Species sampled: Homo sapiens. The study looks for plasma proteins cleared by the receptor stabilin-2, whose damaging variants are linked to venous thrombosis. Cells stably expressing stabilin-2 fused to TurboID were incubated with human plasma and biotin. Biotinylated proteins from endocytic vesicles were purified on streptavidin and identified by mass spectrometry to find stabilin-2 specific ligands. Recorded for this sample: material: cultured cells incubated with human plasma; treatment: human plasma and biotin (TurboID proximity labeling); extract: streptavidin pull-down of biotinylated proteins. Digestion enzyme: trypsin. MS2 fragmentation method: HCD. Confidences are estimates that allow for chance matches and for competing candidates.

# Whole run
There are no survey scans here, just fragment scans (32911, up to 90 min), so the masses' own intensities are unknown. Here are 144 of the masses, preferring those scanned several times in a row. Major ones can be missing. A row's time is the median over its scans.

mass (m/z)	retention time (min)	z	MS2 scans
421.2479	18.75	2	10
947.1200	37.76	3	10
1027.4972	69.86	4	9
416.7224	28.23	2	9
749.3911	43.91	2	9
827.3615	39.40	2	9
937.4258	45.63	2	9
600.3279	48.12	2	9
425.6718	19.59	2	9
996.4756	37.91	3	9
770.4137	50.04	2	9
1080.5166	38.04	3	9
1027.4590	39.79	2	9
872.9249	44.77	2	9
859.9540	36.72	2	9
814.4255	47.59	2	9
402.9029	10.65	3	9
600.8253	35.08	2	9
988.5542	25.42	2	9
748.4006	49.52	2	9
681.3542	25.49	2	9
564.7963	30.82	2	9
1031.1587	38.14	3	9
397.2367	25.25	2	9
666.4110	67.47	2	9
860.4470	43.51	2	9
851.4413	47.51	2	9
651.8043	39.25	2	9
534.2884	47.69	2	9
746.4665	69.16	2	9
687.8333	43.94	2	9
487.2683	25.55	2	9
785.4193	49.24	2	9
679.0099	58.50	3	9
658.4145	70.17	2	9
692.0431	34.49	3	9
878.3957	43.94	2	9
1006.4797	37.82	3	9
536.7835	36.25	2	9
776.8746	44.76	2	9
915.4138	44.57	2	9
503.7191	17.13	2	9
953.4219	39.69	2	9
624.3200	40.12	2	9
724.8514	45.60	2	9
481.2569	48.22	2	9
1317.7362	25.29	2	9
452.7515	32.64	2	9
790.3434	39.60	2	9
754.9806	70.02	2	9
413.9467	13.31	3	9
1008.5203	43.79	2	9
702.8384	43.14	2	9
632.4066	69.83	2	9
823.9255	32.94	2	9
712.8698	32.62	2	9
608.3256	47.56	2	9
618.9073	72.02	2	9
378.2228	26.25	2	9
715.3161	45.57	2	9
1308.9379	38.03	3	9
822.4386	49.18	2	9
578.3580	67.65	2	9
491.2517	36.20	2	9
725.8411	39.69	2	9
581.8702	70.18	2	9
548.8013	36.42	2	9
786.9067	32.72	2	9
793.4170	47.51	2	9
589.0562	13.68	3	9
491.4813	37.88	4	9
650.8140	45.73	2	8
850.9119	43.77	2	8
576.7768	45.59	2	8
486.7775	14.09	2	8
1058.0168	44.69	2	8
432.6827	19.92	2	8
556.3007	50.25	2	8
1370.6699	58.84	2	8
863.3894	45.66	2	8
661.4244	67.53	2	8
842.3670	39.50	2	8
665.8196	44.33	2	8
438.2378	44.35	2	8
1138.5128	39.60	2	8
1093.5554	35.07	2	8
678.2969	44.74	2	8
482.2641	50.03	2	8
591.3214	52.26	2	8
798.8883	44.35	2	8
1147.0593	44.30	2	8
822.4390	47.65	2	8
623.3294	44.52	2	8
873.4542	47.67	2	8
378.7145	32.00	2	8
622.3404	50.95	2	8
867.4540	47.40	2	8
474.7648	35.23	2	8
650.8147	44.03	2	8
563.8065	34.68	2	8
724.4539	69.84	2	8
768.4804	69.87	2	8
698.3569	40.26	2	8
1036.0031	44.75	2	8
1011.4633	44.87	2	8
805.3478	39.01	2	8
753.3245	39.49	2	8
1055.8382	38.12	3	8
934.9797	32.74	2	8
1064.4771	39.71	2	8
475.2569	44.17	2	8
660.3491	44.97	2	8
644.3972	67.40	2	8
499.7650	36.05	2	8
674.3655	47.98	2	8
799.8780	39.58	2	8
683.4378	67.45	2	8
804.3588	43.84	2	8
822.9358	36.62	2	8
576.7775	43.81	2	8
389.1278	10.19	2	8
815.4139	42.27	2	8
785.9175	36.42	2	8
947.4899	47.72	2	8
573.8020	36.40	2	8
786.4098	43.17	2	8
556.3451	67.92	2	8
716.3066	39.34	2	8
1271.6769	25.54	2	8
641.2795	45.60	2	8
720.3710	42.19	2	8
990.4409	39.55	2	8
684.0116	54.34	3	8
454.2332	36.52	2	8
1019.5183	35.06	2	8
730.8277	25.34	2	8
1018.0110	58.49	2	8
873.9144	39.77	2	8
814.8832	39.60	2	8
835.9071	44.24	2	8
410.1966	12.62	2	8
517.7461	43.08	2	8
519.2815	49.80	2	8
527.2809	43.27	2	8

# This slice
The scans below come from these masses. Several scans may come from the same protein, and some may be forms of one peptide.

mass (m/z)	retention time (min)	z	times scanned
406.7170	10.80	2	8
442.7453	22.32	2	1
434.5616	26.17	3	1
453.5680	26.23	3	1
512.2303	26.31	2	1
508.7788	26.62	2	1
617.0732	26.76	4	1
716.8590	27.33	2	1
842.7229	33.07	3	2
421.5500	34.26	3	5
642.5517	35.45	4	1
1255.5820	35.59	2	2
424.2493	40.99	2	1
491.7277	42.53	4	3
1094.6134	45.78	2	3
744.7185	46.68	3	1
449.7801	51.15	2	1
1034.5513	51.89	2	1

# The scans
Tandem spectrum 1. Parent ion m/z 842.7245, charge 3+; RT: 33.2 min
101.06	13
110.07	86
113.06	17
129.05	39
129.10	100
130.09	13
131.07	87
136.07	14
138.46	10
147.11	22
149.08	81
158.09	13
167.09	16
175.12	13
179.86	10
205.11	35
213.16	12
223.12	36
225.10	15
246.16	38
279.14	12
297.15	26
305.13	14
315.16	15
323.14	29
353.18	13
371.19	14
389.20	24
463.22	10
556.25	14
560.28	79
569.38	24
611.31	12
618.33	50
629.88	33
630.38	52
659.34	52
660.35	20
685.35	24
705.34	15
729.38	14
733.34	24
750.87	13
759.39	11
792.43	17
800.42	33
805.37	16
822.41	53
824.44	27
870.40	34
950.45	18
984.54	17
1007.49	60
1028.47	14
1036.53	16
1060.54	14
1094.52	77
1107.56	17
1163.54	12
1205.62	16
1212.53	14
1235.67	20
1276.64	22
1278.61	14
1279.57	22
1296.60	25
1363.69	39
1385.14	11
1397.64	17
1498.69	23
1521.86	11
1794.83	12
Ion assignments:
175.12 → y1
246.16 → y2
560.28 → y6
659.34 → y7
822.41 → y8
1007.49 → y10
1094.52 → y11
1296.60 → y12
1397.64 → y13
1498.69 → y14
733.34 → b6
870.40 → b7
1028.47 → b9
158.09 → y1-NH3
805.37 → y8-NH3
1279.57 → y12-NH3
323.14 → b5-NH3++
556.25 → b10-H2O++
705.34 → a6
110.07 → H immonium
136.07 → Y immonium
Best match: NNYRNAHSATTW(+15.99)SGQYVGGAEAR
P(correct): 90%

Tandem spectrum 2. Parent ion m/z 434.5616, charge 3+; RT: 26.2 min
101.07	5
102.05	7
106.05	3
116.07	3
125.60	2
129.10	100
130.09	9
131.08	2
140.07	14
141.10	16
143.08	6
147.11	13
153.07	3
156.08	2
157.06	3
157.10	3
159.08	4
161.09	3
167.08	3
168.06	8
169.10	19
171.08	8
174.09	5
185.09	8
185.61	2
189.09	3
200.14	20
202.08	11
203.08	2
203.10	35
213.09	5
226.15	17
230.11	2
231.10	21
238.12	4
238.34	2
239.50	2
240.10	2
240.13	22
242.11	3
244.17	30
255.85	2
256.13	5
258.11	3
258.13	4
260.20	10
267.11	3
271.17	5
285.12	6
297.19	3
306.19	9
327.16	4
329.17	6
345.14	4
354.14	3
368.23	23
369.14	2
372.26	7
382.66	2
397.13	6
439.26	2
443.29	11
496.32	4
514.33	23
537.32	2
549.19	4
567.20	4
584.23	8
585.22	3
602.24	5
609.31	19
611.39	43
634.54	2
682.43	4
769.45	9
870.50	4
Ion assignments:
147.11 → y1
244.17 → y2
372.26 → y3
443.29 → y4
514.33 → y5
611.39 → y6
306.19 → y6++
682.43 → y7
769.45 → y8
870.50 → y9
231.10 → b2
345.14 → b3
129.10 → y1-H2O
130.09 → y1-NH3
226.15 → y2-H2O
213.09 → b2-H2O
602.24 → b6-H2O
203.10 → a2
240.13 → int APA
256.13 → int SAP
271.17 → int AAK
297.19 → int AKP
327.16 → int SAPA
368.23 → int PAAK
102.05 → E immonium
Best match: TENSTSAPAAKPK
P(correct): 99%

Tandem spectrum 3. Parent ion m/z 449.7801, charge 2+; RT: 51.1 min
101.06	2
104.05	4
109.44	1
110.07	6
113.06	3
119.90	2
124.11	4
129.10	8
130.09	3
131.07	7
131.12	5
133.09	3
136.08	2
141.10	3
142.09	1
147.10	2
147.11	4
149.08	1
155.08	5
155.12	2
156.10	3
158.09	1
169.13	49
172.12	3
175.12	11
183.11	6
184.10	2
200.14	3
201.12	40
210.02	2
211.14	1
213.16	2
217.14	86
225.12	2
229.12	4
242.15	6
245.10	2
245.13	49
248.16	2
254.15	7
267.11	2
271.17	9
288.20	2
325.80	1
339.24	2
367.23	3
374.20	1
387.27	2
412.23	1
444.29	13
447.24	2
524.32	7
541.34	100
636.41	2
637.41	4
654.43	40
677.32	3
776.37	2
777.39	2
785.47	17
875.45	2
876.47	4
Ion assignments:
175.12 → y1
288.20 → y2
387.27 → y3
444.29 → y4
541.34 → y5
271.17 → y5++
654.43 → y6
785.47 → y7
245.13 → b2
524.32 → y5-NH3
637.41 → y6-NH3
217.14 → a2
155.08 → int PG
211.14 → int LP
213.16 → int VL
254.15 → int PGV
367.23 → int LPGV
104.05 → M immonium
Best match: IMLPGVLR
P(correct): 99%

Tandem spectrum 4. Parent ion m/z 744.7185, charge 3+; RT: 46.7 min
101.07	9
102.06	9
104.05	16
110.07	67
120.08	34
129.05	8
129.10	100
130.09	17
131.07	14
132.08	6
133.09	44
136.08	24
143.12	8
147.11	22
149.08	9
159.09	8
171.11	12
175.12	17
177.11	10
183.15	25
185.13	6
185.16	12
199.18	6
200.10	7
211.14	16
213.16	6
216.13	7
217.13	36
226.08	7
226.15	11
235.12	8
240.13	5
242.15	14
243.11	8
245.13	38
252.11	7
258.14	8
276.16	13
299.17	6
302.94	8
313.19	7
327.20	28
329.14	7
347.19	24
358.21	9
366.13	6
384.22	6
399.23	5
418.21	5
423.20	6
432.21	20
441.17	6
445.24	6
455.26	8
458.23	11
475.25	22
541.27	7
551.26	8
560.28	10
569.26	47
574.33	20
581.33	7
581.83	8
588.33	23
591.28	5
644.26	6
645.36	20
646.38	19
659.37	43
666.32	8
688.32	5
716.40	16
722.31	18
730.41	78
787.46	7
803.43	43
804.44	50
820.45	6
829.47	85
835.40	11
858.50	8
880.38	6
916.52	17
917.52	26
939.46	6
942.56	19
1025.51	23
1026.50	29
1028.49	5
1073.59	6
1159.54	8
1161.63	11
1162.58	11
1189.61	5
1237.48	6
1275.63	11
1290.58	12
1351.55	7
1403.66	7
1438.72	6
Ion assignments:
147.11 → y1
347.19 → y3
475.25 → y4
588.33 → y5
659.37 → y6
730.41 → y7
829.47 → y8
942.56 → y9
1073.59 → y10
1438.72 → y13
216.13 → b2
432.21 → b4
569.26 → b5
666.32 → b6
1159.54 → b10
1290.58 → b11
1403.66 → b12
129.10 → y1-H2O
130.09 → y1-NH3
258.14 → y2-H2O
458.23 → y4-NH3
299.17 → b3-H2O
551.26 → b5-H2O
939.46 → b8-H2O
1026.50 → b9-H2O
541.27 → a5
242.15 → int VAA
313.19 → int AIQ
329.14 → int QAE
366.13 → int YSD
384.22 → int AAIQ
441.17 → int STDH
591.28 → int PKYSD
101.07 → Q immonium
102.06 → E immonium
104.05 → M immonium
110.07 → H immonium
136.08 → Y immonium
Best match: KSTDHPKYSDMIVAAIQAEK
P(correct): 99%

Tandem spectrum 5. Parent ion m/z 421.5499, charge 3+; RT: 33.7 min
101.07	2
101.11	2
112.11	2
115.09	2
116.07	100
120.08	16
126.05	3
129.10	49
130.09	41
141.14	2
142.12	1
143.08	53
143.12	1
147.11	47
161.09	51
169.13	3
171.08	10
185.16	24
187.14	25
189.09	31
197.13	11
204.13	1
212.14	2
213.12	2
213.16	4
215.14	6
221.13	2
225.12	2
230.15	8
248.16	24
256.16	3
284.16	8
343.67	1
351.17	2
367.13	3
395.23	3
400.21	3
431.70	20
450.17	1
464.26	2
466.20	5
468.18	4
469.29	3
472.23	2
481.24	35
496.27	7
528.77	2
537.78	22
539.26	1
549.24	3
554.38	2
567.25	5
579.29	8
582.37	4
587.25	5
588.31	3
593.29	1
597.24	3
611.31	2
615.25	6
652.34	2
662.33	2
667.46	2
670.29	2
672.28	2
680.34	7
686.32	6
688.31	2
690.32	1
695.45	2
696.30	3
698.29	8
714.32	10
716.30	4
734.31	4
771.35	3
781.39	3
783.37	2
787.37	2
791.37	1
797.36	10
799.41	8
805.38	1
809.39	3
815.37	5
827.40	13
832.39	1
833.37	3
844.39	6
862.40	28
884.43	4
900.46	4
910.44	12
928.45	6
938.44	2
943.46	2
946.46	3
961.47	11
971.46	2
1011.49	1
Ion assignments: nothing assigned
Best match: not identified

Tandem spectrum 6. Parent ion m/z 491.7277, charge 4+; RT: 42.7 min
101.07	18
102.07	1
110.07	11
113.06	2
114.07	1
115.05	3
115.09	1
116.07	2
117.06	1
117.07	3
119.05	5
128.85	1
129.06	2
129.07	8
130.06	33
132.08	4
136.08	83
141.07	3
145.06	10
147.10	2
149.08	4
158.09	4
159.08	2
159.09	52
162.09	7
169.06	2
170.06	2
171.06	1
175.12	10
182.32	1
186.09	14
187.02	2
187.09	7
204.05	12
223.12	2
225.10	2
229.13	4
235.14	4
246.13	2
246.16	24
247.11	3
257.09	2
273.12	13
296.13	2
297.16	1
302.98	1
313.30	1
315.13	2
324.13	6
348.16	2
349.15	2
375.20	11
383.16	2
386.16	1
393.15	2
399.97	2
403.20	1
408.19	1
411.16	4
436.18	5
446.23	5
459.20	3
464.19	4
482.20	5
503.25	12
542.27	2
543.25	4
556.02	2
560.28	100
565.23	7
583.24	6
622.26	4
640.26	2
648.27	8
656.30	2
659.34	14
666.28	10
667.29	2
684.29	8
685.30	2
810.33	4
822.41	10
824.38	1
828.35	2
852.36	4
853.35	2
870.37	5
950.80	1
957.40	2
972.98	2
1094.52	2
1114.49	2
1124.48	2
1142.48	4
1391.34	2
Relative to scan 1, this peptide measures about 562.27 Da lighter. The peaks in common include scan 1's y1, y2, y6, y7, y8 and y11.
Ion assignments:
175.12 → y1
246.16 → y2
375.20 → y3
446.23 → y4
503.25 → y5
560.28 → y6
659.34 → y7
822.41 → y8
1094.52 → y11
324.13 → b3
411.16 → b4
482.20 → b5
583.24 → b6
684.29 → b7
870.37 → b8
957.40 → b9
1142.48 → b11
158.09 → y1-NH3
229.13 → y2-NH3
542.27 → y6-H2O
543.25 → y6-NH3
169.06 → b2-H2O
393.15 → b4-H2O
464.19 → b5-H2O
565.23 → b6-H2O
666.28 → b7-H2O
852.36 → b8-H2O
853.35 → b8-NH3
1124.48 → b11-H2O
159.08 → a2
296.13 → a3
383.16 → a4
656.30 → a7
1114.49 → a11
115.05 → int GG
117.07 → int SG-CO
129.07 → int GA
145.06 → int SG
186.09 → int GQ
225.10 → int HS
273.12 → int SGQ
315.13 → int GGAE
436.18 → int SGQY
459.20 → int WSGQ
101.07 → Q immonium
110.07 → H immonium
136.08 → Y immonium
159.09 → W immonium
Best match: N(+0.98)AHSATTWSGQYVGGAEAR
P(correct): 85%

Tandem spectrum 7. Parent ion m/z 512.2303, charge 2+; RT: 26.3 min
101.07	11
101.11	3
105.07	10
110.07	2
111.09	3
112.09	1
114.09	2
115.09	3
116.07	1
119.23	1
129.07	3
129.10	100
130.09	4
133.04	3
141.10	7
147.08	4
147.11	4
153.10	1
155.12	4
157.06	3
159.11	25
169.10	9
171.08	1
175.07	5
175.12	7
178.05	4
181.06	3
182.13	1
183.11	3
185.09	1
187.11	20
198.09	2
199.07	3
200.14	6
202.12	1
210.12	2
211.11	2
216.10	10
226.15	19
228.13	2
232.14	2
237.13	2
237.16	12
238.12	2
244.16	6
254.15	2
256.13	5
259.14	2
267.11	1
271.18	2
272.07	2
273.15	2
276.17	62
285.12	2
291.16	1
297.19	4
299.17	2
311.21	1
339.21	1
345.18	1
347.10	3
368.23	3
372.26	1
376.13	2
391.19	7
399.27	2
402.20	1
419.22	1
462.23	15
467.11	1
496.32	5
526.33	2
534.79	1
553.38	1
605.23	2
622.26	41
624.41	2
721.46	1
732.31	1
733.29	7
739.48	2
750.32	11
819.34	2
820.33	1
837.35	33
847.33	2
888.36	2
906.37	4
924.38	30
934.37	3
Ion assignments:
175.12 → y1
276.17 → y2
391.19 → y3
462.23 → y4
622.26 → y5
750.32 → y6
837.35 → y7
924.38 → y8
187.11 → b2
402.20 → b4
259.14 → y2-NH3
605.23 → y5-NH3
732.31 → y6-H2O
733.29 → y6-NH3
819.34 → y7-H2O
906.37 → y8-H2O
169.10 → b2-H2O
256.13 → b3-H2O
159.11 → a2
147.08 → int SS-CO
157.06 → int SS-H2O
175.07 → int SS
198.09 → int SQ-H2O
216.10 → int SQ
347.10 → int C(+57.02)AD
376.13 → int SQC(+57.02)
101.07 → Q immonium
112.09 → R-NH3 immonium
133.04 → C(cam) immonium
Best match: VSSQC(+57.02)ADTR
P(correct): 99%

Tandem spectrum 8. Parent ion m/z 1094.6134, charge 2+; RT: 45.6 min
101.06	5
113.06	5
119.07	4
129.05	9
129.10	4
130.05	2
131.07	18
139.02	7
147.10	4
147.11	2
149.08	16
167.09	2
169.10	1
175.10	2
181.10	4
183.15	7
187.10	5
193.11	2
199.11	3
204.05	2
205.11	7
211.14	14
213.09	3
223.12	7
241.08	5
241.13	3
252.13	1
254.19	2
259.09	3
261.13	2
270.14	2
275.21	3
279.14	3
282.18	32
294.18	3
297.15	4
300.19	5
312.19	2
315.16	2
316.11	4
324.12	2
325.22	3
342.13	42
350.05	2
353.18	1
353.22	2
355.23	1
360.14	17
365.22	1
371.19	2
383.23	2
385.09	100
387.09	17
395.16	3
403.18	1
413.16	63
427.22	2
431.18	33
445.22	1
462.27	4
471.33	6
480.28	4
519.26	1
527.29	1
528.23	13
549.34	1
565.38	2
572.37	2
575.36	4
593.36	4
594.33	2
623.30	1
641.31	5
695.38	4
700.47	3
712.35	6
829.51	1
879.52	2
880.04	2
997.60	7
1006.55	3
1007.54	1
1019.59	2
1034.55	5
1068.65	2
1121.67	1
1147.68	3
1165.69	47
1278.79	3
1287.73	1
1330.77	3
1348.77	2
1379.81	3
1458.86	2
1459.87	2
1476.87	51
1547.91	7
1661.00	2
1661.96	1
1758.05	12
Ion assignments:
147.11 → y1
275.21 → y2
471.33 → y4
572.37 → y5
700.47 → y6
829.51 → y7
997.60 → y9
1068.65 → y10
1165.69 → y11
1278.79 → y12
1379.81 → y13
1476.87 → y14
1547.91 → y15
1661.00 → y16
1758.05 → y17
879.52 → y17++
130.05 → b1
259.09 → b2
360.14 → b3
431.18 → b4
528.23 → b5
641.31 → b6
712.35 → b7
129.10 → y1-H2O
1147.68 → y11-H2O
1458.86 → y14-H2O
241.08 → b2-H2O
342.13 → b3-H2O
413.16 → b4-H2O
623.30 → b6-H2O
403.18 → a4
181.10 → int PT-H2O
183.15 → int PL-CO
199.11 → int PT
211.14 → int PL
252.13 → int TAP-H2O
270.14 → int TAP
282.18 → int APL
294.18 → int PTI-H2O
312.19 → int PTI
325.22 → int PVK
383.23 → int TAPL
480.28 → int PLAPT
593.36 → int PLAPTI
Best match: (+42.01)-SETAPLAPTIPAPAEKTPVKK
P(correct): 99%

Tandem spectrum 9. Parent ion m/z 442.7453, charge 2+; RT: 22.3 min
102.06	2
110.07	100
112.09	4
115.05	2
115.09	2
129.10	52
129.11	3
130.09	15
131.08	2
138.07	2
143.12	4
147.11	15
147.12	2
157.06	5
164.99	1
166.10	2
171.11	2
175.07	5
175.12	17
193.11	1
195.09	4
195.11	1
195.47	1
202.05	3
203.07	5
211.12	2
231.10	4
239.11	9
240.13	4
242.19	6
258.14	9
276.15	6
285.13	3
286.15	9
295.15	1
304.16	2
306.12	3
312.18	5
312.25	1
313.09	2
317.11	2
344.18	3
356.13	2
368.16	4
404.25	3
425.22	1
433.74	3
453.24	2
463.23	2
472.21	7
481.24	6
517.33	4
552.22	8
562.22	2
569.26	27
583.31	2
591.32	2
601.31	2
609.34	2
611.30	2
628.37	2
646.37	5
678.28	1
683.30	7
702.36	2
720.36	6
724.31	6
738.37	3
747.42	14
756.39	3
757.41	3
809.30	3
Ion assignments:
147.11 → y1
276.15 → y2
404.25 → y3
517.33 → y4
646.37 → y5
747.42 → y6
239.11 → b2
368.16 → b3
481.24 → b4
609.34 → b5
738.37 → b6
129.10 → y1-H2O
130.09 → y1-NH3
258.14 → y2-H2O
628.37 → y5-H2O
463.23 → b4-H2O
591.32 → b5-H2O
720.36 → b6-H2O
211.12 → a2
453.24 → a4
433.74 → parent-H2O++
231.10 → int TE
242.19 → int LK
344.18 → int TEL
102.06 → E immonium
110.07 → H immonium
Best match: HTELKEK
P(correct): 99%

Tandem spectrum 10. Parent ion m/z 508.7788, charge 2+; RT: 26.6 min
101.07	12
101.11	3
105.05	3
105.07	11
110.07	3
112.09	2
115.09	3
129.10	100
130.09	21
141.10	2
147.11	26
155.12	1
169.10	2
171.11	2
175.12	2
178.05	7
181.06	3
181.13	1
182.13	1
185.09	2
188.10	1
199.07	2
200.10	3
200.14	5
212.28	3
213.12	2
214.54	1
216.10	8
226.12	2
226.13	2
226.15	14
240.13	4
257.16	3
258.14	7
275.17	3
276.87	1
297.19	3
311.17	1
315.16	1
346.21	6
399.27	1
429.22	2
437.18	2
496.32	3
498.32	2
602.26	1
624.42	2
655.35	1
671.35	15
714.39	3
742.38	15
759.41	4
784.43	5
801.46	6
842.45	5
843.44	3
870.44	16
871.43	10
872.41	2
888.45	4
Ion assignments:
147.11 → y1
275.17 → y2
346.21 → y3
801.46 → y7
216.10 → b2
429.22 → b4
671.35 → b6
742.38 → b7
870.44 → b8
129.10 → y1-H2O
130.09 → y1-NH3
257.16 → y2-H2O
258.14 → y2-NH3
784.43 → y7-NH3
199.07 → b2-NH3
188.10 → a2
714.39 → a7
842.45 → a8
101.07 → Q immonium
101.11 → K immonium
112.09 → R-NH3 immonium
Best match: SQGRLEAQK
P(correct): 99%

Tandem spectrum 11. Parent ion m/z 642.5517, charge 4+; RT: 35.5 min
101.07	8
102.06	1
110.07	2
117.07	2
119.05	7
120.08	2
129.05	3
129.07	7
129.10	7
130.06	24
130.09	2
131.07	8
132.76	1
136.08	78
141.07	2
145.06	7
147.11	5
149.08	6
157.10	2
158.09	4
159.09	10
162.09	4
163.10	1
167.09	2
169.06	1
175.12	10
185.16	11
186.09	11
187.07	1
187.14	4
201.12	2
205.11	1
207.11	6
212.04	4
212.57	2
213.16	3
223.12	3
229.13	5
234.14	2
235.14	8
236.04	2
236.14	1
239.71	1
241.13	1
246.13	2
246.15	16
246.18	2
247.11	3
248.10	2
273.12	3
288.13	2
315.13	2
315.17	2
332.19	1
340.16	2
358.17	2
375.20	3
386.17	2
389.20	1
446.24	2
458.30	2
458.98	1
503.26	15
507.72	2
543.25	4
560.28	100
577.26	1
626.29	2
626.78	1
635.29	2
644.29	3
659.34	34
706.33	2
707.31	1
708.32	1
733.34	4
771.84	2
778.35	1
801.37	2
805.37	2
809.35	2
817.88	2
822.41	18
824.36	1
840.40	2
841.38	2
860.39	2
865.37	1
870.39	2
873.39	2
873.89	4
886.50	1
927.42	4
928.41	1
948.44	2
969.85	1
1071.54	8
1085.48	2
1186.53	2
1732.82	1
Relative to scan 1, this peptide measures about 41.03 Da heavier. The peaks in common include that scan's b6, y1, y2, y6, y7 and y8.
Ion assignments:
175.12 → y1
246.15 → y2
375.20 → y3
446.24 → y4
503.26 → y5
560.28 → y6
659.34 → y7
822.41 → y8
733.34 → b6
927.42 → b7
507.72 → b8++
1085.48 → b9
543.25 → b9++
1186.53 → b10
644.29 → b11++
809.35 → b14++
873.39 → b15++
158.09 → y1-NH3
229.13 → y2-NH3
358.17 → y3-NH3
635.29 → b11-H2O++
771.84 → b13-H2O++
117.07 → int SG-CO
129.07 → int GA
129.10 → int VG-CO
145.06 → int SG
157.10 → int VG
186.09 → int NA
273.12 → int SGQ
288.13 → int TW
315.13 → int GGAE
101.07 → Q immonium
102.06 → E immonium
110.07 → H immonium
136.08 → Y immonium
159.09 → W immonium
873.89 → b15++ M+1
Best match: NNYRNAH(+57.02)SATTWSGQYVGGAEAR
P(correct): 70%

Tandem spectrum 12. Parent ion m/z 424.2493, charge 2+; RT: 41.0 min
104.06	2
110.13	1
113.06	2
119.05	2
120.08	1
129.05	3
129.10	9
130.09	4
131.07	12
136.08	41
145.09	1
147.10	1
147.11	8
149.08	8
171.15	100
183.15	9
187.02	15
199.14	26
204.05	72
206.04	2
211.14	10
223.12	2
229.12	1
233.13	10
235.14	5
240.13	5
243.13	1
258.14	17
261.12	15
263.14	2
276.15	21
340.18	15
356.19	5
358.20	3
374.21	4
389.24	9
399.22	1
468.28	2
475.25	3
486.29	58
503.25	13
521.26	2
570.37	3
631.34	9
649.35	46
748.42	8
Ion assignments:
147.11 → y1
276.15 → y2
389.24 → y3
486.29 → y4
649.35 → y5
748.42 → y6
199.14 → b2
129.10 → y1-H2O
130.09 → y1-NH3
258.14 → y2-H2O
468.28 → y4-H2O
631.34 → y5-H2O
171.15 → a2
183.15 → int PL-CO
211.14 → int PL
233.13 → int YP-CO
235.14 → int VY-CO
243.13 → int LE
261.12 → int YP
263.14 → int VY
340.18 → int PLE
374.21 → int YPL
503.25 → int YPLE
136.08 → Y immonium
Best match: VVYPLEK
P(correct): 99%

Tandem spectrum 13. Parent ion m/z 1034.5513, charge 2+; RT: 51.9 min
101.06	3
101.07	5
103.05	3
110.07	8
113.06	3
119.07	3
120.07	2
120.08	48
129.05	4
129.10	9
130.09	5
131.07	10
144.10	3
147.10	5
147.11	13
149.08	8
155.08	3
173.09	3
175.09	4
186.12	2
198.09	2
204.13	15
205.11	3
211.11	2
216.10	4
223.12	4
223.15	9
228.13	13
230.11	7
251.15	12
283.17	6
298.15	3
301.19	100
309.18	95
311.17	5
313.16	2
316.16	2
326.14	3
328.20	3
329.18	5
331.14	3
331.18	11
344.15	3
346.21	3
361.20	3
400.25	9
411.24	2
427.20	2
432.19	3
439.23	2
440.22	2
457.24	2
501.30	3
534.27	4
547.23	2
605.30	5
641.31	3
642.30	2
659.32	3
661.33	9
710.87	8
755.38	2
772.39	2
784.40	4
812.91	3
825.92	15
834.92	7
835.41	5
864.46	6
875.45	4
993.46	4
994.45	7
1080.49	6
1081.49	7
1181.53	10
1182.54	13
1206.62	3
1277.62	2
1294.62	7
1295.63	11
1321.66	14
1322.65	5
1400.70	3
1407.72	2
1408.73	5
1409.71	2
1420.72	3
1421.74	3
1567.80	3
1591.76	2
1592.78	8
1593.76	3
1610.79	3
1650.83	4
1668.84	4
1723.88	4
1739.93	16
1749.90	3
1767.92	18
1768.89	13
Ion assignments:
147.11 → y1
204.13 → y2
301.19 → y3
400.25 → y4
501.30 → y5
251.15 → b2
864.46 → b7
1206.62 → b10
1321.66 → b11
661.33 → b11++
1420.72 → b12
710.87 → b12++
1567.80 → b13
784.40 → b13++
1668.84 → b14
834.92 → b14++
1767.92 → b15
129.10 → y1-H2O
130.09 → y1-NH3
186.12 → y2-H2O
283.17 → y3-H2O
361.20 → b3-H2O
1650.83 → b14-H2O
825.92 → b14-H2O++
1749.90 → b15-H2O
875.45 → b15-H2O++
223.15 → a2
155.08 → int PG
230.11 → int QT
101.07 → Q immonium
110.07 → H immonium
120.08 → F immonium
Best match: HIQTLRDWGVDVFTVPGK
P(correct): 99%

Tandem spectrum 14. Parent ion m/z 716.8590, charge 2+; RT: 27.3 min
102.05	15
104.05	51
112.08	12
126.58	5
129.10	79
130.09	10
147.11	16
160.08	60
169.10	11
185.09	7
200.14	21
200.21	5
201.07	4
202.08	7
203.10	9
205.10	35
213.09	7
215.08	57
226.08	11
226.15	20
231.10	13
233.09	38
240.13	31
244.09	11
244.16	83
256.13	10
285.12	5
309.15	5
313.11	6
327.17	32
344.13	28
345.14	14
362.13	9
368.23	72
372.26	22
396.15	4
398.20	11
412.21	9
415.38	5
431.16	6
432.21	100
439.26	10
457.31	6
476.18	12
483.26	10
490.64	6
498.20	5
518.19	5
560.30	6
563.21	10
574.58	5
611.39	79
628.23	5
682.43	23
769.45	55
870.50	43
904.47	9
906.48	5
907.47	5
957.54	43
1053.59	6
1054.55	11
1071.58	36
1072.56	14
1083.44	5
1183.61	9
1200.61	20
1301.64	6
Relative to scan 2, the neutral mass is about 131.04 Da heavier. Shared peaks include scan 2's y1, y2, y3, y6, y7, y8 and y9. Shifted by that mass: that scan's b2 to 362.13 (b3 here), b3 to 476.18 (b4 here).
Ion assignments:
147.11 → y1
244.16 → y2
372.26 → y3
611.39 → y6
682.43 → y7
769.45 → y8
870.50 → y9
957.54 → y10
1071.58 → y11
1200.61 → y12
233.09 → b2
362.13 → b3
476.18 → b4
563.21 → b5
129.10 → y1-H2O
130.09 → y1-NH3
226.15 → y2-H2O
1054.55 → y11-NH3
1183.61 → y12-NH3
215.08 → b2-H2O
344.13 → b3-H2O
205.10 → a2
169.10 → int AP
200.14 → int AK
202.08 → int NS
203.10 → int TE-CO
213.09 → int TE-H2O
226.08 → int EN-H2O
231.10 → int TE
240.13 → int APA
244.09 → int EN
256.13 → int SAP
327.17 → int SAPA
345.14 → int TEN
368.23 → int PAAK
102.05 → E immonium
104.05 → M immonium
Best match: MTENSTSAPAAKPK
P(correct): 99%

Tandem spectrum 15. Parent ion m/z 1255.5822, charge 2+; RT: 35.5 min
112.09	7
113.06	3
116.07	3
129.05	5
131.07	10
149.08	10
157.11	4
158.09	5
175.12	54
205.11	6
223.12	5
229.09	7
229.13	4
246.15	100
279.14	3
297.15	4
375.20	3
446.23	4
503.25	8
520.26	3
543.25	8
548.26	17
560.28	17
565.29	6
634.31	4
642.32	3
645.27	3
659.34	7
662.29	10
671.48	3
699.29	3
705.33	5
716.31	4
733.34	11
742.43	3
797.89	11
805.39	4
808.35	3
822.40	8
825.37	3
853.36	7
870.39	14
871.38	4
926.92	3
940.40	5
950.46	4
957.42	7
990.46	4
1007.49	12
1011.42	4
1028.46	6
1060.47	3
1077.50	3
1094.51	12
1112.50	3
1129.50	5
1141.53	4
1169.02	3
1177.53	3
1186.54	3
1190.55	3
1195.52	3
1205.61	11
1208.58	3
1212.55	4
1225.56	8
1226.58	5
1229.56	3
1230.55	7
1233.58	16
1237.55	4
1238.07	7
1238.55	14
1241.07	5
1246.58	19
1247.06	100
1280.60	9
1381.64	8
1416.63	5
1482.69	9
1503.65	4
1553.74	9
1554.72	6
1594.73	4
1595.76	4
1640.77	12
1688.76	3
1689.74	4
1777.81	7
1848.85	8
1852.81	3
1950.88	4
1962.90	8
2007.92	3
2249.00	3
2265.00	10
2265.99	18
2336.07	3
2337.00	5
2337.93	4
Against scan 1, this peptide measures about 16.00 Da lighter. The peaks in common include that scan's b9, y1, y2, y6, y7, y8, y10 and y11. Shifted by that mass: scan 1's y12 to 1280.60, y13 to 1381.64, y14 to 1482.69.
Ion assignments:
175.12 → y1
246.15 → y2
375.20 → y3
446.23 → y4
503.25 → y5
560.28 → y6
659.34 → y7
822.40 → y8
950.46 → y9
1007.49 → y10
1094.51 → y11
1280.60 → y12
1381.64 → y13
1482.69 → y14
1553.74 → y15
1640.77 → y16
1777.81 → y17
1848.85 → y18
1962.90 → y19
1141.53 → y21++
229.09 → b2
548.26 → b4
662.29 → b5
733.34 → b6
870.39 → b7
957.42 → b8
1028.46 → b9
1129.50 → b10
1230.55 → b11
1416.63 → b12
1503.65 → b13
1688.76 → b15
1950.88 → b17
2007.92 → b18
2265.00 → b21
2336.07 → b22
157.11 → y1-H2O
158.09 → y1-NH3
229.13 → y2-NH3
543.25 → y6-NH3
642.32 → y7-NH3
805.39 → y8-NH3
990.46 → y10-NH3
1077.50 → y11-NH3
645.27 → b5-NH3
716.31 → b6-NH3
853.36 → b7-NH3
940.40 → b8-NH3
1011.42 → b9-NH3
1112.50 → b10-NH3
1212.55 → b11-H2O
520.26 → a4
1246.58 → parent-H2O++
1247.06 → parent-NH3++
112.09 → R-NH3 immonium
2265.99 → b21 M+1
Best match: NNYRNAHSATTWSGQYVGGAEAR
P(correct): 99%

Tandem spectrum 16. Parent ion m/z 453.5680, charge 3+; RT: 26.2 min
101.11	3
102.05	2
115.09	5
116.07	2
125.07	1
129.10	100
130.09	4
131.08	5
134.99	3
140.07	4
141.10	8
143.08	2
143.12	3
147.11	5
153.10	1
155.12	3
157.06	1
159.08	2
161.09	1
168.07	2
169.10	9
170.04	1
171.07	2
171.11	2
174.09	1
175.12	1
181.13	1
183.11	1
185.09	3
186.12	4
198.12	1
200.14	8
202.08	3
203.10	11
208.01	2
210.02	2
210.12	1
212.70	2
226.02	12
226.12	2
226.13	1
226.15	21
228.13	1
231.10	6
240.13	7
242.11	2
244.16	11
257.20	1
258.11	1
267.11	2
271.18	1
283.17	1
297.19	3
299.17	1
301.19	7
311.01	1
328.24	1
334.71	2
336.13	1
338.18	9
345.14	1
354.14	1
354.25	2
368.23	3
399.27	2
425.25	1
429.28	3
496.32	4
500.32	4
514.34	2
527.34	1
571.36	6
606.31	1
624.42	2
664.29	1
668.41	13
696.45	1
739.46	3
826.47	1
Against scan 2, this peptide measures about 57.02 Da heavier. Recurring here: that scan's b2, b3, y1 and y2. Moved by the same mass, divided by the ion's charge: that scan's y3 to 429.28, y4 to 500.32, y5 to 571.36, y6 to 668.41, y6++ to 334.71.
Ion assignments:
147.11 → y1
244.16 → y2
429.28 → y3
500.32 → y4
571.36 → y5
668.41 → y6
334.71 → y6++
826.47 → y8
231.10 → b2
345.14 → b3
129.10 → y1-H2O
130.09 → y1-NH3
226.15 → y2-H2O
203.10 → a2
101.11 → K immonium
102.05 → E immonium
Best match: TENSTSAPAAK(+57.02)PK
P(correct): 75%

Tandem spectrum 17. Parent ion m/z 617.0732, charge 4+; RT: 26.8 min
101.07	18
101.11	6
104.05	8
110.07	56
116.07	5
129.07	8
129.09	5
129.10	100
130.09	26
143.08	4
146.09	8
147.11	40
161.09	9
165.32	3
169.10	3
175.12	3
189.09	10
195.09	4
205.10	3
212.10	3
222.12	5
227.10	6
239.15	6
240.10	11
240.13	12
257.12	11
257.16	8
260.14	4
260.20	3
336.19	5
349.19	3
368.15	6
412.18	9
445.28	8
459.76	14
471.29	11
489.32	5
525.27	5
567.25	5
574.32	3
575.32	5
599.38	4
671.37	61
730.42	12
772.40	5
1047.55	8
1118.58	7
Ion assignments:
147.11 → y1
260.20 → y2
445.28 → y4
574.32 → y5
671.37 → y6
336.19 → y6++
1047.55 → y10
1118.58 → y11
257.16 → b2
129.10 → y1-H2O
130.09 → y1-NH3
239.15 → b2-H2O
240.13 → b2-NH3
101.11 → a1
143.08 → int AA
169.10 → int AP
195.09 → int GH
227.10 → int PE
257.12 → int QQ
412.18 → int PEGQ
525.27 → int PEGQL
101.07 → Q immonium
110.07 → H immonium
Best match: KQQQQQQQGHKAPAAHPEGQLK
P(correct): 90%

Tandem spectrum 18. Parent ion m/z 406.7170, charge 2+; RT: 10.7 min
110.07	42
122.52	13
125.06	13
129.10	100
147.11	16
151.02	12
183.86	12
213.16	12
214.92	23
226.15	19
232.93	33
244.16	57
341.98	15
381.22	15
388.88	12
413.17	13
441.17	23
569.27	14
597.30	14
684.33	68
Ion assignments:
147.11 → y1
244.16 → y2
381.22 → y3
597.30 → y5
684.33 → y6
569.27 → b5
129.10 → y1-H2O
226.15 → y2-H2O
441.17 → int STDH
110.07 → H immonium
Best match: KSTDHPK
P(correct): 99%

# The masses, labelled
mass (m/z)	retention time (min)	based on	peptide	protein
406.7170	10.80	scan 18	KSTDHPK	H1-0
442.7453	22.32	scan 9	HTELKEK	LRPAP1
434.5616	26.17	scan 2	TENSTSAPAAKPK	H1-0
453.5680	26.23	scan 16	TENSTSAPAAK(+57.02)PK (uncertain)	H1-0, if the peptide is right
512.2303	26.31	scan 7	VSSQC(+57.02)ADTR	VWF
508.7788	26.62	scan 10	SQGRLEAQK	NUCB1
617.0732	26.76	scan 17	KQQQQQQQGHKAPAAHPEGQLK	NUCB1
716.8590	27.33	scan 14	MTENSTSAPAAKPK	H1-0
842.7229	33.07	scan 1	NNYRNAHSATTW(+15.99)SGQYVGGAEAR	Streptavidin (P22629) of Streptomyces avidinii, a contaminant
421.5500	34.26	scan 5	not assigned	-
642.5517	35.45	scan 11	NNYRNAH(+57.02)SATTWSGQYVGGAEAR (uncertain)	Streptavidin (P22629) of Streptomyces avidinii, a contaminant, if the peptide is right
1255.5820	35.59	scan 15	NNYRNAHSATTWSGQYVGGAEAR	Streptavidin (P22629) of Streptomyces avidinii, a contaminant
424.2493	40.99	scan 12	VVYPLEK	DKC1
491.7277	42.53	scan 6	N(+0.98)AHSATTWSGQYVGGAEAR	Streptavidin (P22629) of Streptomyces avidinii, a contaminant
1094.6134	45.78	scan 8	(+42.01)-SETAPLAPTIPAPAEKTPVKK	H1-3
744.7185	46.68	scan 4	KSTDHPKYSDMIVAAIQAEK	H1-0
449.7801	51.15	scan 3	IMLPGVLR	DKC1
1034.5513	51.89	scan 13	HIQTLRDWGVDVFTVPGK	birA of Escherichia coli, a contaminant

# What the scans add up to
- Scans 1, 6 and 15: 2 peptides of Streptavidin (P22629, Streptomyces avidinii), a common contaminant. These scans cover residues 105-127 of its 183 residues. Scan 11 may belong here too.
- Scans 2, 4, 14 and 18: 4 peptides of Histone H1.0 (H1-0, P07305). These scans cover residues 1-14 and 21-40 of its 194 residues. Scan 16 may belong here too.
- Scans 3 and 12: 2 peptides of H/ACA ribonucleoprotein complex subunit DKC1 (DKC1, O60832). These scans cover residues 285-291 and 315-322 of its 514 residues.
- Scans 10 and 17: 2 peptides of Nucleobindin-1 (NUCB1, Q02818). These scans cover residues 378-386 and 400-421 of its 461 residues.